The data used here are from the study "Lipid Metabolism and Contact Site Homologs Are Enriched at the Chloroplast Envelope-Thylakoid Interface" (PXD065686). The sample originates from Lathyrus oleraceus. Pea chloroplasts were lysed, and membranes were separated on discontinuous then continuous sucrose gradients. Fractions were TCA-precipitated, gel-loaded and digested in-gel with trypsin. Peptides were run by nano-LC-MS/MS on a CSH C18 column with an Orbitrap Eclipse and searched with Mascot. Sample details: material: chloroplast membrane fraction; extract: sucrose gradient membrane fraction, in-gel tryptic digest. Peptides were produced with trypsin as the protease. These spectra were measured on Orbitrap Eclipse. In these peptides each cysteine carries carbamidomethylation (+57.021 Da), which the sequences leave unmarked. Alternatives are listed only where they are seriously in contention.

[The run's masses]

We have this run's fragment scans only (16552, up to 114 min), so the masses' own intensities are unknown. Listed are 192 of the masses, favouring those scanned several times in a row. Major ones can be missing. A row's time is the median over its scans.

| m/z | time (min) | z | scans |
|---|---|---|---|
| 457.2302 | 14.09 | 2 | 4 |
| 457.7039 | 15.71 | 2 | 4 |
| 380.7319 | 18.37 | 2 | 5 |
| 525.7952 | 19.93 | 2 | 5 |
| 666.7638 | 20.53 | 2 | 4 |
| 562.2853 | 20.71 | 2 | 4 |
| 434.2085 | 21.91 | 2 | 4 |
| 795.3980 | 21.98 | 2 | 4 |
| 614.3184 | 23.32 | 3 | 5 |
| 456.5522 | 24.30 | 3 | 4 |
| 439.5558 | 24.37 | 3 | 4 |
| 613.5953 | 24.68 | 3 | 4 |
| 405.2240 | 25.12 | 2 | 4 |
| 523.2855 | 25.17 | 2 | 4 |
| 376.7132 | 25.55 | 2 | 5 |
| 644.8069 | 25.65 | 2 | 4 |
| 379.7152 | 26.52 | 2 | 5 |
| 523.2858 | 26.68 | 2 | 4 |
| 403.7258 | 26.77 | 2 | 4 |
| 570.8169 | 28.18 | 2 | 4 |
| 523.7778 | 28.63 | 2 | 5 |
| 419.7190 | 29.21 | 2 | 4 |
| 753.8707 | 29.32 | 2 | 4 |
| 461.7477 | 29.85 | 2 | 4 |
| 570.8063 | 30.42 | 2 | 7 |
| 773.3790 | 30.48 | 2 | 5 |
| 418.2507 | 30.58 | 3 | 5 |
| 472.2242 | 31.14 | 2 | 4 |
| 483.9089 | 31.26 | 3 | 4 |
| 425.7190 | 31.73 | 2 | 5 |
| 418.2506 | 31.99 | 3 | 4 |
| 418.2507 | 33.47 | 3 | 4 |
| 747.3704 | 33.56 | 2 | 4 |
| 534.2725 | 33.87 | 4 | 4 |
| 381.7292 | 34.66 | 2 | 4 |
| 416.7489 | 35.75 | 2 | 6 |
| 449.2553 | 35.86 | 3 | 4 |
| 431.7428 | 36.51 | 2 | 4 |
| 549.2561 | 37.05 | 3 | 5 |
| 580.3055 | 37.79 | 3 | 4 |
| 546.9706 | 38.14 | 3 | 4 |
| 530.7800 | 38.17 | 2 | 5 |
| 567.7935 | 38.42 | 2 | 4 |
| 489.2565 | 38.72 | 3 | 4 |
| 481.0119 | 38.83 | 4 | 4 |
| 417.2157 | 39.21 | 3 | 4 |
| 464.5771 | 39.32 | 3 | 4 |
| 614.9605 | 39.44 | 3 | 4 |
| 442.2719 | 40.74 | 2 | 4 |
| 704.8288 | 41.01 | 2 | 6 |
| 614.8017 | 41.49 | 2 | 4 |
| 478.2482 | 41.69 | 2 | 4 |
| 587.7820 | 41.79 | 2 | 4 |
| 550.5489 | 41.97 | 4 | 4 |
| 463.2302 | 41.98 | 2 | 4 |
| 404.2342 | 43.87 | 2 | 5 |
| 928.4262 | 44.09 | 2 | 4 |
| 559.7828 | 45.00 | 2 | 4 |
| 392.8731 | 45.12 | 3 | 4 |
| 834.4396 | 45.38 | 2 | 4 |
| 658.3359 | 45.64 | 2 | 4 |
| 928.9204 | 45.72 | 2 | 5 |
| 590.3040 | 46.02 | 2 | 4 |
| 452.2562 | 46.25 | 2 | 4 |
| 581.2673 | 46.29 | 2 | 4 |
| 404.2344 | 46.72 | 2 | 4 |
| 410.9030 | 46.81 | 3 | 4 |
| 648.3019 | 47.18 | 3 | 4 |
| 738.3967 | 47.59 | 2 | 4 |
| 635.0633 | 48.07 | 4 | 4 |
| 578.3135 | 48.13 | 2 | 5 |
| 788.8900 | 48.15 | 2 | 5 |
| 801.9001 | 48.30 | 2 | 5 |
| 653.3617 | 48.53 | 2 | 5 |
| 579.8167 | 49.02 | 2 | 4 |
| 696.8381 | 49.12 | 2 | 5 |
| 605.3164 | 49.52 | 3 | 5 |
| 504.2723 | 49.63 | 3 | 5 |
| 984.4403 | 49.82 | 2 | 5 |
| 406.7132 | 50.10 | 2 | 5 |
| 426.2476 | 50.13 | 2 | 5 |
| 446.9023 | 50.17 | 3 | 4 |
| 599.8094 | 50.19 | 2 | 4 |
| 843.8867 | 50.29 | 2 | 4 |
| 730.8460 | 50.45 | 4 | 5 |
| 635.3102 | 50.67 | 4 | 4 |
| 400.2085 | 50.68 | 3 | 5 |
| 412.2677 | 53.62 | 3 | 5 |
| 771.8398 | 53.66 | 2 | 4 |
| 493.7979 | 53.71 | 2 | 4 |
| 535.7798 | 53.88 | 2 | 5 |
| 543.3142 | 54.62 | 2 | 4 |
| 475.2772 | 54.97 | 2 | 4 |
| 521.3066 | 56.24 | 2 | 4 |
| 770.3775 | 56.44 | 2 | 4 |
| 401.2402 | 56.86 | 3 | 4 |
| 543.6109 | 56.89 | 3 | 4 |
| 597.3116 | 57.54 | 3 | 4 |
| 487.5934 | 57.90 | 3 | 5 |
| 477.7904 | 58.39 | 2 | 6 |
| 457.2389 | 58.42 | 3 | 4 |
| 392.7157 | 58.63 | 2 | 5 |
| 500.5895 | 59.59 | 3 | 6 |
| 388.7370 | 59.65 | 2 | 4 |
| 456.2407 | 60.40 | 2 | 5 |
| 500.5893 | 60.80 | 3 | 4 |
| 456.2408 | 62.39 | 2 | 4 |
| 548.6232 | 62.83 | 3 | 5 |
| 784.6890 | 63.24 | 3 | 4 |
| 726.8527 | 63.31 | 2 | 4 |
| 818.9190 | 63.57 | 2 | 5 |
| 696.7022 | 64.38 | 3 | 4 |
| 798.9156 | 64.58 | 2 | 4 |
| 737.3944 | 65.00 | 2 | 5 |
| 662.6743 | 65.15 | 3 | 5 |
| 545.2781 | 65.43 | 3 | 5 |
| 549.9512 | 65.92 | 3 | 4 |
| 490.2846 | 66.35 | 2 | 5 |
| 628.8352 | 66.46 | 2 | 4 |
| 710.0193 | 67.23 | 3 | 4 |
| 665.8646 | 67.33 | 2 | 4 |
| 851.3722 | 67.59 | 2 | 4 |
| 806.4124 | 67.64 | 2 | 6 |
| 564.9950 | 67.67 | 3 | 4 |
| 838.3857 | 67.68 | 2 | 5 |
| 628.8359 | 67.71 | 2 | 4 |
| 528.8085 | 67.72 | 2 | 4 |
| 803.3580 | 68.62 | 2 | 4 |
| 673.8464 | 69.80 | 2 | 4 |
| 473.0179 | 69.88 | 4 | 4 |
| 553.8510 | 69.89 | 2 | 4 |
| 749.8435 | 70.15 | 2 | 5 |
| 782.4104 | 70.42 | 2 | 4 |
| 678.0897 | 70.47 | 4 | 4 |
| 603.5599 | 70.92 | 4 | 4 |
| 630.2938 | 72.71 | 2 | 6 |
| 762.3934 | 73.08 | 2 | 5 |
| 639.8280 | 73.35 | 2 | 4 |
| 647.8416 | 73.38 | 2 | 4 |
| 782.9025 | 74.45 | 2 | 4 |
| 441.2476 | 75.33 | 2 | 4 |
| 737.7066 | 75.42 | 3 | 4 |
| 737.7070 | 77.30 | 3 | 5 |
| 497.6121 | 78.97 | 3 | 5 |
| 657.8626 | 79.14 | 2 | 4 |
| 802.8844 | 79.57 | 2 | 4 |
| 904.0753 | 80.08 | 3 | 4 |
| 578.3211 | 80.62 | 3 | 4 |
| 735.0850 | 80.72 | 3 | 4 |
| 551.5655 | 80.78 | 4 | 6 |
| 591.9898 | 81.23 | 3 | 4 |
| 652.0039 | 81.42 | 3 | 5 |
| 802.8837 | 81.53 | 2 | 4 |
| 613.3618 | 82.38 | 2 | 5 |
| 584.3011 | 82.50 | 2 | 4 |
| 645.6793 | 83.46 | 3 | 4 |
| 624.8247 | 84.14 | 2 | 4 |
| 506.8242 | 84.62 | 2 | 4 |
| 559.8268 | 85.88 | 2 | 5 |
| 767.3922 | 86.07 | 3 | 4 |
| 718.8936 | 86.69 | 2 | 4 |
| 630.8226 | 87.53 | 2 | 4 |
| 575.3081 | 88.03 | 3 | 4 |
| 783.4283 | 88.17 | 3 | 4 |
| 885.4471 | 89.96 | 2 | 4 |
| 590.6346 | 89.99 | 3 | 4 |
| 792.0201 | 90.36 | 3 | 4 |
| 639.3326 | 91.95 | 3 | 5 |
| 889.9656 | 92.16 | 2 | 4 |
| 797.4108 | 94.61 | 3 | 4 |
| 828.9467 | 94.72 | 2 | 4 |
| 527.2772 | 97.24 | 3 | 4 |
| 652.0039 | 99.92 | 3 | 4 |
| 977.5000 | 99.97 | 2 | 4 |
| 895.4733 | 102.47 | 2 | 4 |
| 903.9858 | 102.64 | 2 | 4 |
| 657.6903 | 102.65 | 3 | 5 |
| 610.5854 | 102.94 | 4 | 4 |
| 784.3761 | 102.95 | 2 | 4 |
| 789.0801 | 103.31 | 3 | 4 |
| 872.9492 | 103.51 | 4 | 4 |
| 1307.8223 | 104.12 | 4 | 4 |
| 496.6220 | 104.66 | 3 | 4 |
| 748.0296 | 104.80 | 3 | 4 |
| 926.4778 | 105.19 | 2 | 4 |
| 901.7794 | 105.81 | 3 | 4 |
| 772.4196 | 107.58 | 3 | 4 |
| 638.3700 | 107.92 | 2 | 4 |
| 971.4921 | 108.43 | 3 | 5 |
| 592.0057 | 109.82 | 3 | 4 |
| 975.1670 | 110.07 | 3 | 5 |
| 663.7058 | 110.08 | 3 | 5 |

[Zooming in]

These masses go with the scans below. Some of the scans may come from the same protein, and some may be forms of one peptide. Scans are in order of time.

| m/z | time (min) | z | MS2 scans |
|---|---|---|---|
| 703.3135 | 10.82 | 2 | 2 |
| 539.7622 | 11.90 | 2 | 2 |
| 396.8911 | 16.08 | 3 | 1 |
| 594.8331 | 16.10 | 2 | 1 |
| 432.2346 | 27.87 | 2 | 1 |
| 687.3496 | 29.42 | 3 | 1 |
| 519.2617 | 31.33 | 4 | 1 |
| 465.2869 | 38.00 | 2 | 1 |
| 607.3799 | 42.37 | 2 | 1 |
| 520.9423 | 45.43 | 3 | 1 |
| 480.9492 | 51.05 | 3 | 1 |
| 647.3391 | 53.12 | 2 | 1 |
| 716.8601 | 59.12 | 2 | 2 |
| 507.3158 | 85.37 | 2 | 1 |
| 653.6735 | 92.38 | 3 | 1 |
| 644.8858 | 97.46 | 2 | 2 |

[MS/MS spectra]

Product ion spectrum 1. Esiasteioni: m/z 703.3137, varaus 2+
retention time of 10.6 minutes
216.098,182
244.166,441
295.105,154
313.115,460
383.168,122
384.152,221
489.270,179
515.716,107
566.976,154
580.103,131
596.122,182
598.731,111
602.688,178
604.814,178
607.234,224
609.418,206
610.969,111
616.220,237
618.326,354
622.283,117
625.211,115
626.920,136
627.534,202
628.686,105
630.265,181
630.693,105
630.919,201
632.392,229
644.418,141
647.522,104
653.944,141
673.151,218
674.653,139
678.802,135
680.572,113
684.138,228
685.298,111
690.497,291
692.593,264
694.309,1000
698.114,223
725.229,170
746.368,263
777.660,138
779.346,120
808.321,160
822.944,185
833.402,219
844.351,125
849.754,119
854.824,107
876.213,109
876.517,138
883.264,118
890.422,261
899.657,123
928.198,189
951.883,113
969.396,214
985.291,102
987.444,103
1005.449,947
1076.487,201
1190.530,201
Peptide call: QSNADGSGAESSAPK - firm
Ions assigned:
216.098,182 <b2>
244.166,441 <y2>
295.105,154 <n/a>
313.115,460 <b3-NH3>
383.168,122 <b4-H2O>
384.152,221 <b4-NH3>
489.270,179 <y5>
515.716,107 <n/a>
566.976,154 <n/a>
580.103,131 <n/a>
596.122,182 <n/a>
598.731,111 <n/a>
602.688,178 <n/a>
604.814,178 <n/a>
607.234,224 <n/a>
609.418,206 <n/a>
610.969,111 <n/a>
616.220,237 <n/a>
618.326,354 <n/a>
622.283,117 <n/a>
625.211,115 <n/a>
626.920,136 <n/a>
627.534,202 <n/a>
628.686,105 <n/a>
630.265,181 <n/a>
630.693,105 <n/a>
630.919,201 <n/a>
632.392,229 <n/a>
644.418,141 <n/a>
647.522,104 <n/a>
653.944,141 <n/a>
673.151,218 <n/a>
674.653,139 <n/a>
678.802,135 <n/a>
680.572,113 <n/a>
684.138,228 <n/a>
685.298,111 <n/a>
690.497,291 <n/a>
692.593,264 <n/a>
694.309,1000 <parent-H2O^2>
698.114,223 <n/a>
725.229,170 <n/a>
746.368,263 <y8>
777.660,138 <n/a>
779.346,120 <n/a>
808.321,160 <n/a>
822.944,185 <n/a>
833.402,219 <y9>
844.351,125 <n/a>
849.754,119 <n/a>
854.824,107 <n/a>
876.213,109 <n/a>
876.517,138 <n/a>
883.264,118 <n/a>
890.422,261 <y10>
899.657,123 <n/a>
928.198,189 <n/a>
951.883,113 <n/a>
969.396,214 <n/a>
985.291,102 <n/a>
987.444,103 <y11-H2O>
1005.449,947 <y11>
1076.487,201 <y12>
1190.530,201 <y13>

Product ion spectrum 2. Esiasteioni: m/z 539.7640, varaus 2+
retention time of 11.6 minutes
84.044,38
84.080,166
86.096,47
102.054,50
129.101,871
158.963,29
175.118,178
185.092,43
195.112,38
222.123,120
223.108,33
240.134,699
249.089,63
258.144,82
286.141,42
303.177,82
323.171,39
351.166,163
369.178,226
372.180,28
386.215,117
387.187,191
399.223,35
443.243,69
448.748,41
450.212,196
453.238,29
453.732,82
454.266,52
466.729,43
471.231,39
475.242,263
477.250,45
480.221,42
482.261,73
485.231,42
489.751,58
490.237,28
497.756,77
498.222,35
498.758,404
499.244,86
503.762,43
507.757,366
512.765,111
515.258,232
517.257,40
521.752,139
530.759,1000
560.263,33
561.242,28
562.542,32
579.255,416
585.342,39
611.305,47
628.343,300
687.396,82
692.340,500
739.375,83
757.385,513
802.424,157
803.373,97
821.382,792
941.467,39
Peptide call: EKELEM[+15.9949]QR - firm
Ions assigned:
84.044,38 <imm. E-H2O>
84.080,166 <imm. K-NH3>
86.096,47 <imm. L/I>
102.054,50 <a1>
129.101,871 <n/a>
158.963,29 <n/a>
175.118,178 <y1>
185.092,43 <n/a>
195.112,38 <n/a>
222.123,120 <n/a>
223.108,33 <n/a>
240.134,699 <b2-H2O>
249.089,63 <n/a>
258.144,82 <b2>
286.141,42 <n/a>
303.177,82 <y2>
323.171,39 <n/a>
351.166,163 <n/a>
369.178,226 <b3-H2O>
372.180,28 <n/a>
386.215,117 <y3-CH4SO>
387.187,191 <b3>
399.223,35 <n/a>
443.243,69 <y7-CH4SO^2>
448.748,41 <n/a>
450.212,196 <y3>
453.238,29 <n/a>
453.732,82 <n/a>
454.266,52 <n/a>
466.729,43 <y7-NH3^2>
471.231,39 <n/a>
475.242,263 <y7^2>
477.250,45 <n/a>
480.221,42 <n/a>
482.261,73 <b4-H2O>
485.231,42 <n/a>
489.751,58 <n/a>
490.237,28 <n/a>
497.756,77 <n/a>
498.222,35 <n/a>
498.758,404 <n/a>
499.244,86 <n/a>
503.762,43 <n/a>
507.757,366 <n/a>
512.765,111 <n/a>
515.258,232 <y4-CH4SO>
517.257,40 <n/a>
521.752,139 <n/a>
530.759,1000 <parent-H2O^2>
560.263,33 <n/a>
561.242,28 <y4-H2O>
562.542,32 <n/a>
579.255,416 <y4>
585.342,39 <n/a>
611.305,47 <b5-H2O>
628.343,300 <y5-CH4SO>
687.396,82 <n/a>
692.340,500 <y5>
739.375,83 <n/a>
757.385,513 <y6-CH4SO>
802.424,157 <n/a>
803.373,97 <y6-H2O>
821.382,792 <y6>
941.467,39 <n/a>

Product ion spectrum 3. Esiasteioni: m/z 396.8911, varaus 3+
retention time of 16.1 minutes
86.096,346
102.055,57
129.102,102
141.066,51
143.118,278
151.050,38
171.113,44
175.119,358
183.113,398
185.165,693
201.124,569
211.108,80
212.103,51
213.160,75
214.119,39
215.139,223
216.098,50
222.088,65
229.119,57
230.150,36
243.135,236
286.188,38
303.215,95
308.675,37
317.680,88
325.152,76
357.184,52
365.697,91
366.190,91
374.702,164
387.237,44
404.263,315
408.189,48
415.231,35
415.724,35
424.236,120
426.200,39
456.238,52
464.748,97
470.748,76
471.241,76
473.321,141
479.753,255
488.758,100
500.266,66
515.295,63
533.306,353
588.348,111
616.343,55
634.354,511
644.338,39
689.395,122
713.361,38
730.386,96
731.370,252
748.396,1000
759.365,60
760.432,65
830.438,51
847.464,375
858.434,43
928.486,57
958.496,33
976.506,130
Peptide call: VIEVNTETKR - firm
Ions assigned:
86.096,346 <imm. L/I>
102.055,57 <imm. E>
129.102,102 <n/a>
141.066,51 <n/a>
143.118,278 <n/a>
151.050,38 <n/a>
171.113,44 <n/a>
175.119,358 <y1>
183.113,398 <n/a>
185.165,693 <a2>
201.124,569 <int. EV-CO>
211.108,80 <int. EV-H2O>
212.103,51 <n/a>
213.160,75 <b2>
214.119,39 <int. VN>
215.139,223 <int. IE-CO>
216.098,50 <int. NT>
222.088,65 <n/a>
229.119,57 <int. EV>
230.150,36 <int. TK>
243.135,236 <int. IE>
286.188,38 <y2-NH3>
303.215,95 <y2>
308.675,37 <y5-H2O^2>
317.680,88 <y5^2>
325.152,76 <n/a>
357.184,52 <n/a>
365.697,91 <y6-H2O^2>
366.190,91 <y6-NH3^2>
374.702,164 <y6^2>
387.237,44 <y3-NH3>
404.263,315 <y3>
408.189,48 <n/a>
415.231,35 <y7-H2O^2>
415.724,35 <y7-NH3^2>
424.236,120 <y7^2>
426.200,39 <n/a>
456.238,52 <n/a>
464.748,97 <n/a>
470.748,76 <n/a>
471.241,76 <n/a>
473.321,141 <n/a>
479.753,255 <y8-H2O^2>
488.758,100 <y8^2>
500.266,66 <n/a>
515.295,63 <y4-H2O>
533.306,353 <y4>
588.348,111 <n/a>
616.343,55 <y5-H2O>
634.354,511 <y5>
644.338,39 <n/a>
689.395,122 <n/a>
713.361,38 <n/a>
730.386,96 <y6-H2O>
731.370,252 <y6-NH3>
748.396,1000 <y6>
759.365,60 <n/a>
760.432,65 <n/a>
830.438,51 <y7-NH3>
847.464,375 <y7>
858.434,43 <n/a>
928.486,57 <n/a>
958.496,33 <y8-H2O>
976.506,130 <y8>

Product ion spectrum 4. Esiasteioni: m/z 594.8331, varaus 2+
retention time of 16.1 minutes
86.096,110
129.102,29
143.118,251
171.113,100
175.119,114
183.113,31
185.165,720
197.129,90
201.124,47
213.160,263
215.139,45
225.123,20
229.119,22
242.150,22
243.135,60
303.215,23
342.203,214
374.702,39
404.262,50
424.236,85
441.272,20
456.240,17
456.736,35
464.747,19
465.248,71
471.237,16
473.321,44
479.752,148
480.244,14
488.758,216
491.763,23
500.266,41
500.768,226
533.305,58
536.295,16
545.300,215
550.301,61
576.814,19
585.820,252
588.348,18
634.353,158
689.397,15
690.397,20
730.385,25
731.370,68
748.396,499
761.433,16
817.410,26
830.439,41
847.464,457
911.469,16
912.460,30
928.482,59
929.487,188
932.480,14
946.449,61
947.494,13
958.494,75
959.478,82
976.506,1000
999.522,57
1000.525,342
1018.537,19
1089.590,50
Same neutral mass as scan 3, at another charge and at about the same time. Recurring here: that scan's y4, y5, y6, y6^2, y7, y7^2, y8 and y8^2.
Peptide call: VIEVNTETKR - firm
Ions assigned:
86.096,110 <imm. L/I>
129.102,29 <n/a>
143.118,251 <n/a>
171.113,100 <n/a>
175.119,114 <y1>
183.113,31 <n/a>
185.165,720 <a2>
197.129,90 <n/a>
201.124,47 <int. EV-CO>
213.160,263 <b2>
215.139,45 <int. IE-CO>
225.123,20 <int. IE-H2O>
229.119,22 <int. EV>
242.150,22 <n/a>
243.135,60 <int. IE>
303.215,23 <y2>
342.203,214 <b3>
374.702,39 <y6^2>
404.262,50 <y3>
424.236,85 <y7^2>
441.272,20 <b4>
456.240,17 <n/a>
456.736,35 <n/a>
464.747,19 <n/a>
465.248,71 <n/a>
471.237,16 <n/a>
473.321,44 <n/a>
479.752,148 <y8-H2O^2>
480.244,14 <y8-NH3^2>
488.758,216 <y8^2>
491.763,23 <n/a>
500.266,41 <n/a>
500.768,226 <n/a>
533.305,58 <y4>
536.295,16 <y9-H2O^2>
545.300,215 <y9^2>
550.301,61 <n/a>
576.814,19 <n/a>
585.820,252 <n/a>
588.348,18 <n/a>
634.353,158 <y5>
689.397,15 <n/a>
690.397,20 <n/a>
730.385,25 <y6-H2O>
731.370,68 <y6-NH3>
748.396,499 <y6>
761.433,16 <n/a>
817.410,26 <n/a>
830.439,41 <y7-NH3>
847.464,457 <y7>
911.469,16 <n/a>
912.460,30 <n/a>
928.482,59 <n/a>
929.487,188 <n/a>
932.480,14 <n/a>
946.449,61 <n/a>
947.494,13 <n/a>
958.494,75 <y8-H2O>
959.478,82 <y8-NH3>
976.506,1000 <y8>
999.522,57 <n/a>
1000.525,342 <n/a>
1018.537,19 <n/a>
1089.590,50 <y9>

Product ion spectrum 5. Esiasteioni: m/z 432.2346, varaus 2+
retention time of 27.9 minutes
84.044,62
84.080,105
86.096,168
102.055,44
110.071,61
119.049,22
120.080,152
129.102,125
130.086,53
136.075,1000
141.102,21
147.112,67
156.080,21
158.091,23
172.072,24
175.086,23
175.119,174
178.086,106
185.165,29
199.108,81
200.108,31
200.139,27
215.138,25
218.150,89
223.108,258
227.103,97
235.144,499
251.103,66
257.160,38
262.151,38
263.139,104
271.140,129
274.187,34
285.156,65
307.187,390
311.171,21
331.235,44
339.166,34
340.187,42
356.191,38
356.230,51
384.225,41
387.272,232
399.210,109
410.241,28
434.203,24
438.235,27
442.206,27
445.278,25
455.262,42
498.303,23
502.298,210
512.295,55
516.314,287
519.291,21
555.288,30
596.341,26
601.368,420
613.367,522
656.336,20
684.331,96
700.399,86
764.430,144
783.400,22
Peptide call: YSPEIVR - firm
Ions assigned:
84.044,62 <imm. E-H2O>
84.080,105 <n/a>
86.096,168 <imm. L/I>
102.055,44 <imm. E>
110.071,61 <n/a>
119.049,22 <n/a>
120.080,152 <n/a>
129.102,125 <n/a>
130.086,53 <n/a>
136.075,1000 <imm. Y>
141.102,21 <n/a>
147.112,67 <n/a>
156.080,21 <n/a>
158.091,23 <y1-NH3>
172.072,24 <n/a>
175.086,23 <n/a>
175.119,174 <y1>
178.086,106 <n/a>
185.165,29 <n/a>
199.108,81 <int. PE-CO>
200.108,31 <n/a>
200.139,27 <n/a>
215.138,25 <n/a>
218.150,89 <n/a>
223.108,258 <a2>
227.103,97 <int. PE>
235.144,499 <n/a>
251.103,66 <b2>
257.160,38 <y2-NH3>
262.151,38 <n/a>
263.139,104 <n/a>
271.140,129 <n/a>
274.187,34 <y2>
285.156,65 <n/a>
307.187,390 <y5^2>
311.171,21 <n/a>
331.235,44 <n/a>
339.166,34 <n/a>
340.187,42 <int. PEI>
356.191,38 <n/a>
356.230,51 <n/a>
384.225,41 <n/a>
387.272,232 <y3>
399.210,109 <n/a>
410.241,28 <n/a>
434.203,24 <n/a>
438.235,27 <n/a>
442.206,27 <n/a>
445.278,25 <n/a>
455.262,42 <n/a>
498.303,23 <y4-H2O>
502.298,210 <n/a>
512.295,55 <n/a>
516.314,287 <y4>
519.291,21 <n/a>
555.288,30 <n/a>
596.341,26 <y5-NH3>
601.368,420 <n/a>
613.367,522 <y5>
656.336,20 <n/a>
684.331,96 <n/a>
700.399,86 <y6>
764.430,144 <n/a>
783.400,22 <n/a>
Another precursor seems to contribute: VYVGNLAK (2+, m/z 432.25): 147.112 y1, 218.150 y2, 263.139 b2, 331.235 y3, 445.278 y4, 502.298 y5, 601.368 y6, 764.430 y7

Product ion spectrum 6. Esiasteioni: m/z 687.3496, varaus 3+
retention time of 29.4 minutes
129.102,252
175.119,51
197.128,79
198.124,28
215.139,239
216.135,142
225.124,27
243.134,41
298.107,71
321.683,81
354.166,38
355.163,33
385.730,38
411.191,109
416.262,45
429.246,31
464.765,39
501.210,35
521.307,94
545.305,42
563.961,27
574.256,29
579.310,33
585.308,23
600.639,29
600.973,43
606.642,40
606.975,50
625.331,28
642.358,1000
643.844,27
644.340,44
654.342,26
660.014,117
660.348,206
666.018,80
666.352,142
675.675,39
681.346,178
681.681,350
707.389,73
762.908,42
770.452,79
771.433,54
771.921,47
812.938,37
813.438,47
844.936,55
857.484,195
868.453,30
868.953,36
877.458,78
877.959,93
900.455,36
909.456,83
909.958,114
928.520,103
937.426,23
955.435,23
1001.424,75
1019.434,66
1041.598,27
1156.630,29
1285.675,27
Peptide call: EIEM[+15.9949]QKEDLASKPEQIR - firm
Ions assigned:
129.102,252 <n/a>
175.119,51 <y1>
197.128,79 <n/a>
198.124,28 <int. SK-H2O>
215.139,239 <a2>
216.135,142 <int. SK>
225.124,27 <b2-H2O>
243.134,41 <b2>
298.107,71 <n/a>
321.683,81 <y5^2>
354.166,38 <b3-H2O>
355.163,33 <int. PEQ>
385.730,38 <y6^2>
411.191,109 <n/a>
416.262,45 <y3>
429.246,31 <y7^2>
464.765,39 <y8^2>
501.210,35 <n/a>
521.307,94 <y9^2>
545.305,42 <y4>
563.961,27 <n/a>
574.256,29 <n/a>
579.310,33 <n/a>
585.308,23 <n/a>
600.639,29 <n/a>
600.973,43 <n/a>
606.642,40 <y15^3>
606.975,50 <y15^3 M+1>
625.331,28 <y5-NH3>
642.358,1000 <y5>
643.844,27 <n/a>
644.340,44 <n/a>
654.342,26 <n/a>
660.014,117 <n/a>
660.348,206 <n/a>
666.018,80 <parent-CH4SO^3>
666.352,142 <parent-CH4SO^3 M+1>
675.675,39 <n/a>
681.346,178 <parent-H2O^3>
681.681,350 <parent-H2O^3 M+1>
707.389,73 <y12^2>
762.908,42 <y13-NH3^2>
770.452,79 <y6>
771.433,54 <n/a>
771.921,47 <n/a>
812.938,37 <y14-CH4SO^2>
813.438,47 <y14-CH4SO^2 M+1>
844.936,55 <y14^2>
857.484,195 <y7>
868.453,30 <n/a>
868.953,36 <n/a>
877.458,78 <y15-CH4SO^2>
877.959,93 <y15-CH4SO^2 M+1>
900.455,36 <y15-H2O^2>
909.456,83 <y15^2>
909.958,114 <y15^2 M+1>
928.520,103 <y8>
937.426,23 <n/a>
955.435,23 <b8-CH4SO>
1001.424,75 <b8-H2O>
1019.434,66 <b8>
1041.598,27 <y9>
1156.630,29 <y10>
1285.675,27 <y11>

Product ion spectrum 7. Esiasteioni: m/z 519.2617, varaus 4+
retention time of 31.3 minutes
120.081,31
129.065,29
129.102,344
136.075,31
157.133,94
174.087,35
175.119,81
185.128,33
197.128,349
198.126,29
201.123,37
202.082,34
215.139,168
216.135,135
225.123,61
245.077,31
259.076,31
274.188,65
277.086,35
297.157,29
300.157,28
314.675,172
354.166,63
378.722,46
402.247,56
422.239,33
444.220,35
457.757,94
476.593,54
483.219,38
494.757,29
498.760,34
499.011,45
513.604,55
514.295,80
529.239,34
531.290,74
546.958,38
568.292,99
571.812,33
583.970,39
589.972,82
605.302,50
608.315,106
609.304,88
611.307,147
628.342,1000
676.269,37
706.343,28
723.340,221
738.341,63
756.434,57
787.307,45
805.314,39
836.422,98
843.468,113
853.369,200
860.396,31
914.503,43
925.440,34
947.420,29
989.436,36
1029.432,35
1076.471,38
Peptide call: ELEM[+15.9949]QREDLASKPENIR - firm
Ions assigned:
120.081,31 <n/a>
129.065,29 <n/a>
129.102,344 <n/a>
136.075,31 <n/a>
157.133,94 <n/a>
174.087,35 <n/a>
175.119,81 <y1>
185.128,33 <n/a>
197.128,349 <n/a>
198.126,29 <int. SK-H2O>
201.123,37 <n/a>
202.082,34 <n/a>
215.139,168 <a2>
216.135,135 <int. SK>
225.123,61 <b2-H2O>
245.077,31 <int. ED>
259.076,31 <int. EM[+15.9949]-H2O>
274.188,65 <n/a>
277.086,35 <int. EM[+15.9949]>
297.157,29 <n/a>
300.157,28 <n/a>
314.675,172 <y5^2>
354.166,63 <b3-H2O>
378.722,46 <y6^2>
402.247,56 <y3>
422.239,33 <y7^2>
444.220,35 <n/a>
457.757,94 <y8^2>
476.593,54 <y12^3>
483.219,38 <n/a>
494.757,29 <n/a>
498.760,34 <n/a>
499.011,45 <n/a>
513.604,55 <n/a>
514.295,80 <y9^2>
529.239,34 <int. QRED>
531.290,74 <y4>
546.958,38 <n/a>
568.292,99 <y14^3>
571.812,33 <y10^2>
583.970,39 <n/a>
589.972,82 <n/a>
605.302,50 <n/a>
608.315,106 <n/a>
609.304,88 <n/a>
611.307,147 <y15^3>
628.342,1000 <y5>
676.269,37 <n/a>
706.343,28 <n/a>
723.340,221 <n/a>
738.341,63 <n/a>
756.434,57 <y6>
787.307,45 <n/a>
805.314,39 <n/a>
836.422,98 <n/a>
843.468,113 <y7>
853.369,200 <n/a>
860.396,31 <n/a>
914.503,43 <y8>
925.440,34 <n/a>
947.420,29 <n/a>
989.436,36 <n/a>
1029.432,35 <b8-H2O>
1076.471,38 <n/a>
Another precursor seems to contribute: ALDEGYDVR (2+, m/z 519.25): 185.128 b2, 274.188 y2, 300.157 b3, 609.304 y5, 738.341 y6, 853.369 y7

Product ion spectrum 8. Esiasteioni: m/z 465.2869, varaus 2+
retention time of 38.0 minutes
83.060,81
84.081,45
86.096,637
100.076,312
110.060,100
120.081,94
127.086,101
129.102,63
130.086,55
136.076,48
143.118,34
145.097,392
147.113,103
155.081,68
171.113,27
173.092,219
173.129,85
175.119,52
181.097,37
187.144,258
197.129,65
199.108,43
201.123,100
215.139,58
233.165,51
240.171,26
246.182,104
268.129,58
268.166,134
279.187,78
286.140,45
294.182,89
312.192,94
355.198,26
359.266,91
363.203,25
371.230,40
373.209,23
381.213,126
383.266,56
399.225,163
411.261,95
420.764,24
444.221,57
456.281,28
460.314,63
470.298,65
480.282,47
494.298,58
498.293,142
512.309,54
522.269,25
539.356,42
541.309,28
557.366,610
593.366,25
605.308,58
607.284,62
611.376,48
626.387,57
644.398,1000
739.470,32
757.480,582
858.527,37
Peptide call: ATISPTLVK - firm
Ions assigned:
83.060,81 <n/a>
84.081,45 <imm. K-NH3>
86.096,637 <imm. L/I>
100.076,312 <n/a>
110.060,100 <n/a>
120.081,94 <n/a>
127.086,101 <n/a>
129.102,63 <y1-H2O>
130.086,55 <y1-NH3>
136.076,48 <n/a>
143.118,34 <n/a>
145.097,392 <a2>
147.113,103 <y1>
155.081,68 <b2-H2O>
171.113,27 <int. PT-CO>
173.092,219 <b2>
173.129,85 <int. IS-CO>
175.119,52 <n/a>
181.097,37 <int. PT-H2O>
187.144,258 <int. TI-CO>
197.129,65 <int. TI-H2O>
199.108,43 <int. PT>
201.123,100 <int. IS>
215.139,58 <int. TI>
233.165,51 <n/a>
240.171,26 <n/a>
246.182,104 <y2>
268.129,58 <int. SPT-H2O>
268.166,134 <b3-H2O>
279.187,78 <y5^2>
286.140,45 <int. SPT>
294.182,89 <int. PTL-H2O>
312.192,94 <int. PTL>
355.198,26 <b4-H2O>
359.266,91 <y3>
363.203,25 <n/a>
371.230,40 <n/a>
373.209,23 <b4>
381.213,126 <n/a>
383.266,56 <n/a>
399.225,163 <int. TISP>
411.261,95 <int. PTLV>
420.764,24 <y8-H2O^2>
444.221,57 <n/a>
456.281,28 <parent-H2O^2>
460.314,63 <y4>
470.298,65 <n/a>
480.282,47 <n/a>
494.298,58 <n/a>
498.293,142 <n/a>
512.309,54 <n/a>
522.269,25 <n/a>
539.356,42 <y5-H2O>
541.309,28 <n/a>
557.366,610 <y5>
593.366,25 <n/a>
605.308,58 <n/a>
607.284,62 <n/a>
611.376,48 <n/a>
626.387,57 <y6-H2O>
644.398,1000 <y6>
739.470,32 <y7-H2O>
757.480,582 <y7>
858.527,37 <y8>

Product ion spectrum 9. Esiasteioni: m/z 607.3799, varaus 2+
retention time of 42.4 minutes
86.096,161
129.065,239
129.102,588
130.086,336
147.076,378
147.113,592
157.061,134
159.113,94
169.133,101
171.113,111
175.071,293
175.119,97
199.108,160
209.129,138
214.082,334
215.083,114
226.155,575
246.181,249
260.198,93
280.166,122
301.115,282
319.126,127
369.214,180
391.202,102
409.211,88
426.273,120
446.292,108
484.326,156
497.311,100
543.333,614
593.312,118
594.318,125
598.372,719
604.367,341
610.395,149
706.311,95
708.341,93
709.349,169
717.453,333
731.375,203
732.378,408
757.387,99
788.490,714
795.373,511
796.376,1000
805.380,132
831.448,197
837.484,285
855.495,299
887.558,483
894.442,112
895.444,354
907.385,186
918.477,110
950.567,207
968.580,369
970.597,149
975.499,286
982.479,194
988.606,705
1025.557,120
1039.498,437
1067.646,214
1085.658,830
Peptide call: KPTVAISASLVK - firm
Ions assigned:
86.096,161 <imm. L/I>
129.065,239 <n/a>
129.102,588 <y1-H2O>
130.086,336 <y1-NH3>
147.076,378 <n/a>
147.113,592 <y1>
157.061,134 <n/a>
159.113,94 <n/a>
169.133,101 <n/a>
171.113,111 <int. VA>
175.071,293 <n/a>
175.119,97 <n/a>
199.108,160 <int. PT>
209.129,138 <b2-NH3>
214.082,334 <n/a>
215.083,114 <n/a>
226.155,575 <b2>
246.181,249 <y2>
260.198,93 <n/a>
280.166,122 <n/a>
301.115,282 <n/a>
319.126,127 <n/a>
369.214,180 <int. PTVA>
391.202,102 <n/a>
409.211,88 <n/a>
426.273,120 <b4>
446.292,108 <n/a>
484.326,156 <n/a>
497.311,100 <b5>
543.333,614 <y11^2>
593.312,118 <n/a>
594.318,125 <n/a>
598.372,719 <parent-H2O^2>
604.367,341 <y6>
610.395,149 <b6>
706.311,95 <n/a>
708.341,93 <n/a>
709.349,169 <n/a>
717.453,333 <y7>
731.375,203 <n/a>
732.378,408 <n/a>
757.387,99 <n/a>
788.490,714 <y8>
795.373,511 <n/a>
796.376,1000 <n/a>
805.380,132 <n/a>
831.448,197 <n/a>
837.484,285 <b9-H2O>
855.495,299 <b9>
887.558,483 <y9>
894.442,112 <n/a>
895.444,354 <n/a>
907.385,186 <n/a>
918.477,110 <n/a>
950.567,207 <b10-H2O>
968.580,369 <b10>
970.597,149 <y10-H2O>
975.499,286 <n/a>
982.479,194 <n/a>
988.606,705 <y10>
1025.557,120 <n/a>
1039.498,437 <n/a>
1067.646,214 <b11>
1085.658,830 <y11>
Another precursor seems to contribute: SSGSVSDM[+15.9949]WIK (2+, m/z 606.78): 175.071 b2, 260.198 y2, 319.126 b4, 593.312 y4, 708.341 y5, 795.373 y6, 894.442 y7

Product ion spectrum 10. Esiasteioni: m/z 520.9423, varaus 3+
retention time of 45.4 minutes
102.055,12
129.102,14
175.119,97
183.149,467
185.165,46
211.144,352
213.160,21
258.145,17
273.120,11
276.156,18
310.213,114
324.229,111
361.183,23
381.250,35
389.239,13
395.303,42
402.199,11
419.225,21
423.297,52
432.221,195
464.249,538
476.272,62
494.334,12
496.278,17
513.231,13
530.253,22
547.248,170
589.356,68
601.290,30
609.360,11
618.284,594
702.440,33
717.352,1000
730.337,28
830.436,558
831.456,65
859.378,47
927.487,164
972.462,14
Peptide call: KSDAQAEEIISIEK - good
Ions assigned:
102.055,12 <imm. E>
129.102,14 <y1-H2O>
175.119,97 <n/a>
183.149,467 <n/a>
185.165,46 <n/a>
211.144,352 <n/a>
213.160,21 <n/a>
258.145,17 <y2-H2O>
273.120,11 <n/a>
276.156,18 <y2>
310.213,114 <n/a>
324.229,111 <n/a>
361.183,23 <n/a>
381.250,35 <n/a>
389.239,13 <y3>
395.303,42 <n/a>
402.199,11 <b4>
419.225,21 <n/a>
423.297,52 <n/a>
432.221,195 <n/a>
464.249,538 <n/a>
476.272,62 <y4>
494.334,12 <n/a>
496.278,17 <n/a>
513.231,13 <b5-NH3>
530.253,22 <b5>
547.248,170 <n/a>
589.356,68 <y5>
601.290,30 <b6>
609.360,11 <n/a>
618.284,594 <n/a>
702.440,33 <y6>
717.352,1000 <n/a>
730.337,28 <b7>
830.436,558 <n/a>
831.456,65 <n/a>
859.378,47 <b8>
927.487,164 <n/a>
972.462,14 <b9>
Another precursor seems to contribute: LPIVADAADR (2+, m/z 520.79): 175.119 y1, 211.144 b2, 324.229 b3, 361.183 y3, 423.297 b4, 432.221 y4, 494.334 b5, 547.248 y5, 609.360 b6, 618.284 y6, 717.352 y7, 830.436 y8, 927.487 y9

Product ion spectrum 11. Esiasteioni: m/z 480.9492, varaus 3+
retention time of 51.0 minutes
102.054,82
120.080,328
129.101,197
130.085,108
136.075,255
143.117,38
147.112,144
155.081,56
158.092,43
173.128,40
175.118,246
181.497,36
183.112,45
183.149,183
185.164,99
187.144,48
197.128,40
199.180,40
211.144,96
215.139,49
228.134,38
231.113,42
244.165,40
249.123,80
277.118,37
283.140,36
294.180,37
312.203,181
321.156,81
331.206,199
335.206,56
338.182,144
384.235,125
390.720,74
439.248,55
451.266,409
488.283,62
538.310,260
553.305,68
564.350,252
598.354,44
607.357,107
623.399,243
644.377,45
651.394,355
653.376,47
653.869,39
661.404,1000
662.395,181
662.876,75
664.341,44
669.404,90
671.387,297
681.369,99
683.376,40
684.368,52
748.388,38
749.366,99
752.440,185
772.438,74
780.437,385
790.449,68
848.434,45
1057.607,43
Peptide call: VQRPGIEPIIYR - firm
Ions assigned:
102.054,82 <imm. E>
120.080,328 <n/a>
129.101,197 <n/a>
130.085,108 <n/a>
136.075,255 <imm. Y>
143.117,38 <n/a>
147.112,144 <n/a>
155.081,56 <int. PG>
158.092,43 <y1-NH3>
173.128,40 <n/a>
175.118,246 <y1>
181.497,36 <n/a>
183.112,45 <n/a>
183.149,183 <int. PI-CO>
185.164,99 <n/a>
187.144,48 <n/a>
197.128,40 <n/a>
199.180,40 <n/a>
211.144,96 <int. PI>
215.139,49 <n/a>
228.134,38 <b2>
231.113,42 <n/a>
244.165,40 <n/a>
249.123,80 <n/a>
277.118,37 <n/a>
283.140,36 <n/a>
294.180,37 <n/a>
312.203,181 <n/a>
321.156,81 <y2-NH3>
331.206,199 <y5^2>
335.206,56 <n/a>
338.182,144 <y2>
384.235,125 <b3>
390.720,74 <b7^2>
439.248,55 <b8^2>
451.266,409 <y3>
488.283,62 <n/a>
538.310,260 <b5>
553.305,68 <n/a>
564.350,252 <y4>
598.354,44 <y10-H2O^2>
607.357,107 <y10^2>
623.399,243 <a6>
644.377,45 <y5-NH3>
651.394,355 <b6>
653.376,47 <n/a>
653.869,39 <n/a>
661.404,1000 <y5>
662.395,181 <n/a>
662.876,75 <y11-NH3^2>
664.341,44 <n/a>
669.404,90 <n/a>
671.387,297 <y11^2>
681.369,99 <n/a>
683.376,40 <n/a>
684.368,52 <n/a>
748.388,38 <n/a>
749.366,99 <n/a>
752.440,185 <a7>
772.438,74 <y6-H2O>
780.437,385 <b7>
790.449,68 <y6>
848.434,45 <n/a>
1057.607,43 <y9>

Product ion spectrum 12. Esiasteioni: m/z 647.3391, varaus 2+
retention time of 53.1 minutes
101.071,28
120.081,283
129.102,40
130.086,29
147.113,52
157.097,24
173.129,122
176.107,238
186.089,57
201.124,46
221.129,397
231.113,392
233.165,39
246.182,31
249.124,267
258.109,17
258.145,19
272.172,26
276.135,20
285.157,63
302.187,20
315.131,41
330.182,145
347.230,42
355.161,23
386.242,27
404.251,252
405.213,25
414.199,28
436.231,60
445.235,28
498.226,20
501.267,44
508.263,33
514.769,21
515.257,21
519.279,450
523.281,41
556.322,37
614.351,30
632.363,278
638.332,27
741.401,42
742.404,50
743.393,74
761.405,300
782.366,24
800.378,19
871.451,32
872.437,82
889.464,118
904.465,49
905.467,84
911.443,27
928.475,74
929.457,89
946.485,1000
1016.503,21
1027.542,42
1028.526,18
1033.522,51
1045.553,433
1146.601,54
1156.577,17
Peptide call: FTVGQELN[+0.9840]GTVK - firm
Ions assigned:
101.071,28 <imm. Q>
120.081,283 <imm. F>
129.102,40 <y1-H2O>
130.086,29 <y1-NH3>
147.113,52 <y1>
157.097,24 <int. VG>
173.129,122 <int. TV-CO>
176.107,238 <n/a>
186.089,57 <int. GQ>
201.124,46 <int. TV>
221.129,397 <a2>
231.113,392 <b2-H2O>
233.165,39 <n/a>
246.182,31 <y2>
249.124,267 <b2>
258.109,17 <int. QE>
258.145,19 <int. TVG>
272.172,26 <n/a>
276.135,20 <n/a>
285.157,63 <int. VGQ>
302.187,20 <n/a>
315.131,41 <int. GQE>
330.182,145 <b3-H2O>
347.230,42 <y3>
355.161,23 <n/a>
386.242,27 <y4-H2O>
404.251,252 <y4>
405.213,25 <b4>
414.199,28 <int. VGQE>
436.231,60 <y8-H2O^2>
445.235,28 <y8^2>
498.226,20 <n/a>
501.267,44 <y5-H2O>
508.263,33 <n/a>
514.769,21 <y10-NH3^2>
515.257,21 <b5-H2O>
519.279,450 <y5>
523.281,41 <y10^2>
556.322,37 <n/a>
614.351,30 <y6-H2O>
632.363,278 <y6>
638.332,27 <parent-H2O^2>
741.401,42 <n/a>
742.404,50 <n/a>
743.393,74 <y7-H2O>
761.405,300 <y7>
782.366,24 <n/a>
800.378,19 <n/a>
871.451,32 <y8-H2O>
872.437,82 <y8-NH3>
889.464,118 <y8>
904.465,49 <n/a>
905.467,84 <n/a>
911.443,27 <n/a>
928.475,74 <y9-H2O>
929.457,89 <y9-NH3>
946.485,1000 <y9>
1016.503,21 <n/a>
1027.542,42 <y10-H2O>
1028.526,18 <y10-NH3>
1033.522,51 <n/a>
1045.553,433 <y10>
1146.601,54 <y11>
1156.577,17 <n/a>

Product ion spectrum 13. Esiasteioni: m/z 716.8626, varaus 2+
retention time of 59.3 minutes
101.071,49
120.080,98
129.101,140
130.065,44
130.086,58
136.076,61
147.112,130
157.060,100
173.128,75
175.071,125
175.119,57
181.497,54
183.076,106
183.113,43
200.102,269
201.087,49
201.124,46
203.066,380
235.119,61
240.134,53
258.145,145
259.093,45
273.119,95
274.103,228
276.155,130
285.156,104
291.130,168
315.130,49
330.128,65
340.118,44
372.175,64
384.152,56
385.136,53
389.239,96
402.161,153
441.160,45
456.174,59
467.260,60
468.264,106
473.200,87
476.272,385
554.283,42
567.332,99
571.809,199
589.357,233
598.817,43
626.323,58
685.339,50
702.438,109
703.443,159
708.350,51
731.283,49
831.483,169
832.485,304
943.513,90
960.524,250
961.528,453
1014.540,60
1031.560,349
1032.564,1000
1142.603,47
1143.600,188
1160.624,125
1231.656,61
Against scan 10, the neutral mass is about 128.09 Da lighter. Shared peaks include scan 10's y2, y3, y4, y5 and y6. Shifted by that mass: scan 10's b4 to 274.103 (b3 here), b5 to 402.161 (b4 here), b6 to 473.200 (b5 here), b8 to 731.283 (b7 here).
Peptide call: SDAQAEEIISIEK - firm
Ions assigned:
101.071,49 <imm. Q>
120.080,98 <n/a>
129.101,140 <y1-H2O>
130.065,44 <n/a>
130.086,58 <y1-NH3>
136.076,61 <n/a>
147.112,130 <y1>
157.060,100 <n/a>
173.128,75 <int. IS-CO>
175.071,125 <a2>
175.119,57 <n/a>
181.497,54 <n/a>
183.076,106 <int. AE-H2O>
183.113,43 <int. IS-H2O>
200.102,269 <int. AQ>
201.087,49 <int. AE>
201.124,46 <int. IS>
203.066,380 <b2>
235.119,61 <n/a>
240.134,53 <n/a>
258.145,145 <y2-H2O>
259.093,45 <int. EE>
273.119,95 <n/a>
274.103,228 <b3>
276.155,130 <y2>
285.156,104 <n/a>
291.130,168 <n/a>
315.130,49 <int. DAQ>
330.128,65 <int. AEE>
340.118,44 <n/a>
372.175,64 <int. EEI>
384.152,56 <b4-H2O>
385.136,53 <b4-NH3>
389.239,96 <y3>
402.161,153 <b4>
441.160,45 <n/a>
456.174,59 <b5-NH3>
467.260,60 <n/a>
468.264,106 <n/a>
473.200,87 <b5>
476.272,385 <y4>
554.283,42 <n/a>
567.332,99 <n/a>
571.809,199 <n/a>
589.357,233 <y5>
598.817,43 <n/a>
626.323,58 <n/a>
685.339,50 <n/a>
702.438,109 <y6>
703.443,159 <n/a>
708.350,51 <parent-NH3^2>
731.283,49 <b7>
831.483,169 <y7>
832.485,304 <n/a>
943.513,90 <n/a>
960.524,250 <y8>
961.528,453 <n/a>
1014.540,60 <y9-NH3>
1031.560,349 <y9>
1032.564,1000 <n/a>
1142.603,47 <y10-NH3>
1143.600,188 <n/a>
1160.624,125 <n/a>
1231.656,61 <n/a>

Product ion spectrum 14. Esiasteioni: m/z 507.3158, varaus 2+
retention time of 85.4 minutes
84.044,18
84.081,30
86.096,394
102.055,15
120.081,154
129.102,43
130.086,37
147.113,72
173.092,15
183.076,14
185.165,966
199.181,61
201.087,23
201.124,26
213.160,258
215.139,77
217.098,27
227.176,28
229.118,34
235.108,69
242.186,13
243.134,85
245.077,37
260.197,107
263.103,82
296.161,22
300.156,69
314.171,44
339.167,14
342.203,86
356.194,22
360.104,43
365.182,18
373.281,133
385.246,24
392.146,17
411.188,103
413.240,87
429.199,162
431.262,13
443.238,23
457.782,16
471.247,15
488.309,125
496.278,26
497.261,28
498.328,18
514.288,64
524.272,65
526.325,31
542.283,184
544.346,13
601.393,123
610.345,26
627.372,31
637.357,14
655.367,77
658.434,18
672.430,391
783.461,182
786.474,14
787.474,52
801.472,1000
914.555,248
Peptide call: VLEALDLLK - firm
Ions assigned:
84.044,18 <imm. E-H2O>
84.081,30 <imm. K-NH3>
86.096,394 <imm. L/I>
102.055,15 <imm. E>
120.081,154 <n/a>
129.102,43 <y1-H2O>
130.086,37 <y1-NH3>
147.113,72 <y1>
173.092,15 <int. EA-CO>
183.076,14 <int. EA-H2O>
185.165,966 <a2>
199.181,61 <int. LL-CO>
201.087,23 <int. EA>
201.124,26 <int. LD-CO>
213.160,258 <b2>
215.139,77 <int. LE-CO>
217.098,27 <n/a>
227.176,28 <int. LL>
229.118,34 <int. LD>
235.108,69 <n/a>
242.186,13 <y2-H2O>
243.134,85 <int. LE>
245.077,37 <n/a>
260.197,107 <y2>
263.103,82 <n/a>
296.161,22 <int. LEA-H2O>
300.156,69 <int. ALD>
314.171,44 <int. LEA>
339.167,14 <n/a>
342.203,86 <b3>
356.194,22 <n/a>
360.104,43 <n/a>
365.182,18 <n/a>
373.281,133 <y3>
385.246,24 <a4>
392.146,17 <n/a>
411.188,103 <n/a>
413.240,87 <b4>
429.199,162 <int. EALD>
431.262,13 <n/a>
443.238,23 <n/a>
457.782,16 <y8^2>
471.247,15 <n/a>
488.309,125 <y4>
496.278,26 <n/a>
497.261,28 <n/a>
498.328,18 <a5>
514.288,64 <n/a>
524.272,65 <n/a>
526.325,31 <b5>
542.283,184 <n/a>
544.346,13 <n/a>
601.393,123 <y5>
610.345,26 <n/a>
627.372,31 <n/a>
637.357,14 <n/a>
655.367,77 <n/a>
658.434,18 <n/a>
672.430,391 <y6>
783.461,182 <y7-H2O>
786.474,14 <n/a>
787.474,52 <n/a>
801.472,1000 <y7>
914.555,248 <y8>

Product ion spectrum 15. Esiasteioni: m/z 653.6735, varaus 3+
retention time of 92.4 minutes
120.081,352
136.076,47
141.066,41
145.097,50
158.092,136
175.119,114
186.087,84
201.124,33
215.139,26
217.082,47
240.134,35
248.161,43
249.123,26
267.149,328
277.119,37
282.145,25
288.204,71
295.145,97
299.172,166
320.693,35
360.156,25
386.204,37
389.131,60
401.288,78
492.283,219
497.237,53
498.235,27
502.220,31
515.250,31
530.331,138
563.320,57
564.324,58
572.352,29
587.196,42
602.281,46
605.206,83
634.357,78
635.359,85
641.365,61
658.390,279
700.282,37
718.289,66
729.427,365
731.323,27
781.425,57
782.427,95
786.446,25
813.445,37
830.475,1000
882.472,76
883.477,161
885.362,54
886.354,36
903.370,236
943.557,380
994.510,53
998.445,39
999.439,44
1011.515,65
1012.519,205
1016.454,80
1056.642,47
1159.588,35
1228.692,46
Peptide call: NALSESEGDIITAQELLR - firm
Ions assigned:
120.081,352 <n/a>
136.076,47 <n/a>
141.066,41 <n/a>
145.097,50 <n/a>
158.092,136 <a2>
175.119,114 <y1>
186.087,84 <b2>
201.124,33 <int. LS>
215.139,26 <int. IT>
217.082,47 <int. SE>
240.134,35 <n/a>
248.161,43 <n/a>
249.123,26 <n/a>
267.149,328 <n/a>
277.119,37 <n/a>
282.145,25 <b3-NH3>
288.204,71 <y2>
295.145,97 <n/a>
299.172,166 <b3>
320.693,35 <y5-H2O^2>
360.156,25 <n/a>
386.204,37 <b4>
389.131,60 <int. SEGD>
401.288,78 <y3>
492.283,219 <n/a>
497.237,53 <b5-H2O>
498.235,27 <n/a>
502.220,31 <n/a>
515.250,31 <b5>
530.331,138 <y4>
563.320,57 <n/a>
564.324,58 <n/a>
572.352,29 <n/a>
587.196,42 <n/a>
602.281,46 <b6>
605.206,83 <n/a>
634.357,78 <n/a>
635.359,85 <n/a>
641.365,61 <y5-NH3>
658.390,279 <y5>
700.282,37 <n/a>
718.289,66 <n/a>
729.427,365 <y6>
731.323,27 <b7>
781.425,57 <n/a>
782.427,95 <n/a>
786.446,25 <n/a>
813.445,37 <y7-NH3>
830.475,1000 <y7>
882.472,76 <n/a>
883.477,161 <n/a>
885.362,54 <b9-H2O>
886.354,36 <n/a>
903.370,236 <b9>
943.557,380 <y8>
994.510,53 <n/a>
998.445,39 <b10-H2O>
999.439,44 <n/a>
1011.515,65 <n/a>
1012.519,205 <n/a>
1016.454,80 <b10>
1056.642,47 <y9>
1159.588,35 <n/a>
1228.692,46 <y11>
Another precursor seems to contribute: FFETFAAPFTK (2+, m/z 653.33): 248.161 y2, 295.145 b2, 492.283 y4, 563.320 y5, 634.357 y6, 781.425 y7, 882.472 y8, 1011.515 y9

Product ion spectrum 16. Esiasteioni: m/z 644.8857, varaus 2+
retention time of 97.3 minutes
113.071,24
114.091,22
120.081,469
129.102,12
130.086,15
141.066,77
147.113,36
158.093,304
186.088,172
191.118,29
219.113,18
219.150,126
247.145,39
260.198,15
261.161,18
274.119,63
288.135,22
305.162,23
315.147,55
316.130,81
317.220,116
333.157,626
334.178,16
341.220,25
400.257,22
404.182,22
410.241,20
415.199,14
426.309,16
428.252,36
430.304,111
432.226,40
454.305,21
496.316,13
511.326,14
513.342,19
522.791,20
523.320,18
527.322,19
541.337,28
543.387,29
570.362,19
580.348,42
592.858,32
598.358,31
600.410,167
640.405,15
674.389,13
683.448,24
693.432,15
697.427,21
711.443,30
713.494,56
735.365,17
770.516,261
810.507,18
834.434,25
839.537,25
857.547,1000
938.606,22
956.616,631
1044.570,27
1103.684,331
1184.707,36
Peptide call: NAFVSGLGLLGIK - firm
Ions assigned:
113.071,24 <n/a>
114.091,22 <n/a>
120.081,469 <imm. F>
129.102,12 <y1-H2O>
130.086,15 <y1-NH3>
141.066,77 <n/a>
147.113,36 <y1>
158.093,304 <a2>
186.088,172 <b2>
191.118,29 <int. AF-CO>
219.113,18 <int. AF>
219.150,126 <int. FV-CO>
247.145,39 <int. FV>
260.198,15 <y2>
261.161,18 <n/a>
274.119,63 <n/a>
288.135,22 <n/a>
305.162,23 <a3>
315.147,55 <b3-H2O>
316.130,81 <b3-NH3>
317.220,116 <y3>
333.157,626 <b3>
334.178,16 <int. FVS>
341.220,25 <int. GLGL>
400.257,22 <n/a>
404.182,22 <n/a>
410.241,20 <n/a>
415.199,14 <b4-NH3>
426.309,16 <n/a>
428.252,36 <n/a>
430.304,111 <y4>
432.226,40 <b4>
454.305,21 <n/a>
496.316,13 <n/a>
511.326,14 <n/a>
513.342,19 <n/a>
522.791,20 <n/a>
523.320,18 <n/a>
527.322,19 <n/a>
541.337,28 <n/a>
543.387,29 <y5>
570.362,19 <n/a>
580.348,42 <n/a>
592.858,32 <n/a>
598.358,31 <n/a>
600.410,167 <y6>
640.405,15 <n/a>
674.389,13 <n/a>
683.448,24 <n/a>
693.432,15 <n/a>
697.427,21 <n/a>
711.443,30 <n/a>
713.494,56 <y7>
735.365,17 <n/a>
770.516,261 <y8>
810.507,18 <n/a>
834.434,25 <n/a>
839.537,25 <y9-H2O>
857.547,1000 <y9>
938.606,22 <y10-H2O>
956.616,631 <y10>
1044.570,27 <n/a>
1103.684,331 <y11>
1184.707,36 <n/a>

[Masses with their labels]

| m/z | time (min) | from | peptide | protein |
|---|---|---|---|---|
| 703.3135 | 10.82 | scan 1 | QSNADGSGAESSAPK | Protein RETICULATA-RELATED 1, chloroplastic (A0A9D5ALS9) |
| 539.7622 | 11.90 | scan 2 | EKELEM[+15.9949]QR | EFTS |
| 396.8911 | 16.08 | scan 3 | VIEVNTETKR | EFTS |
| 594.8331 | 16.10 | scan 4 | VIEVNTETKR | EFTS |
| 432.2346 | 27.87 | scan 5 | YSPEIVR | Protein ACTIVITY OF BC1 COMPLEX KINASE 1 (A0A9D4W2N7) |
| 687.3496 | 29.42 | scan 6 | EIEM[+15.9949]QKEDLASKPEQIR | EFTS |
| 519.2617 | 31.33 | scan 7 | ELEM[+15.9949]QREDLASKPENIR | EFTS |
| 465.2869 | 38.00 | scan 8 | ATISPTLVK | EFTS |
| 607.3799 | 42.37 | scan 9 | KPTVAISASLVK | EFTS |
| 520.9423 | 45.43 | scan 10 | KSDAQAEEIISIEK | Small ribosomal subunit protein bS20c (A0A9D5AVR1) |
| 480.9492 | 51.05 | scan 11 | VQRPGIEPIIYR | Protein ACTIVITY OF BC1 COMPLEX KINASE 1 (A0A9D4W2N7) |
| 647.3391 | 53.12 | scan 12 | FTVGQELN[+0.9840]GTVK | EFTS |
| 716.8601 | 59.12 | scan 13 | SDAQAEEIISIEK | Small ribosomal subunit protein bS20c (A0A9D5AVR1) |
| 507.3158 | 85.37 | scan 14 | VLEALDLLK | Small ribosomal subunit protein bS20c (A0A9D5AVR1) |
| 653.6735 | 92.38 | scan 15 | NALSESEGDIITAQELLR | EFTS |
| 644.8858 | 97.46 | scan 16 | NAFVSGLGLLGIK | Protein RETICULATA-RELATED 1, chloroplastic (A0A9D5ALS9) |

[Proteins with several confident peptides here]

- Scans 1 and 16: 2 peptides of Protein RETICULATA-RELATED 1, chloroplastic (KIW84_056920, A0A9D5ALS9). These scans cover residues 483-510 of its 526 residues.
- Scans 2, 3, 4, 6, 7, 8, 9, 12 and 15: 8 peptides of Elongation factor Ts, mitochondrial (EFTS, A0A9D4YQ80). These scans cover residues 199-208, 250-261, 597-605, 620-637, 720-736, 835-846 and 959-977 of its 1044 residues.
- Scans 5 and 11: 2 peptides of Protein ACTIVITY OF BC1 COMPLEX KINASE 1 (KIW84_060889, A0A9D4W2N7). These scans cover residues 79-85 and 232-243 of its 656 residues.
- Scans 10, 13 and 14: 3 peptides of Small ribosomal subunit protein bS20c (KIW84_044232, A0A9D5AVR1). These scans cover residues 99-107 and 109-122 of its 174 residues.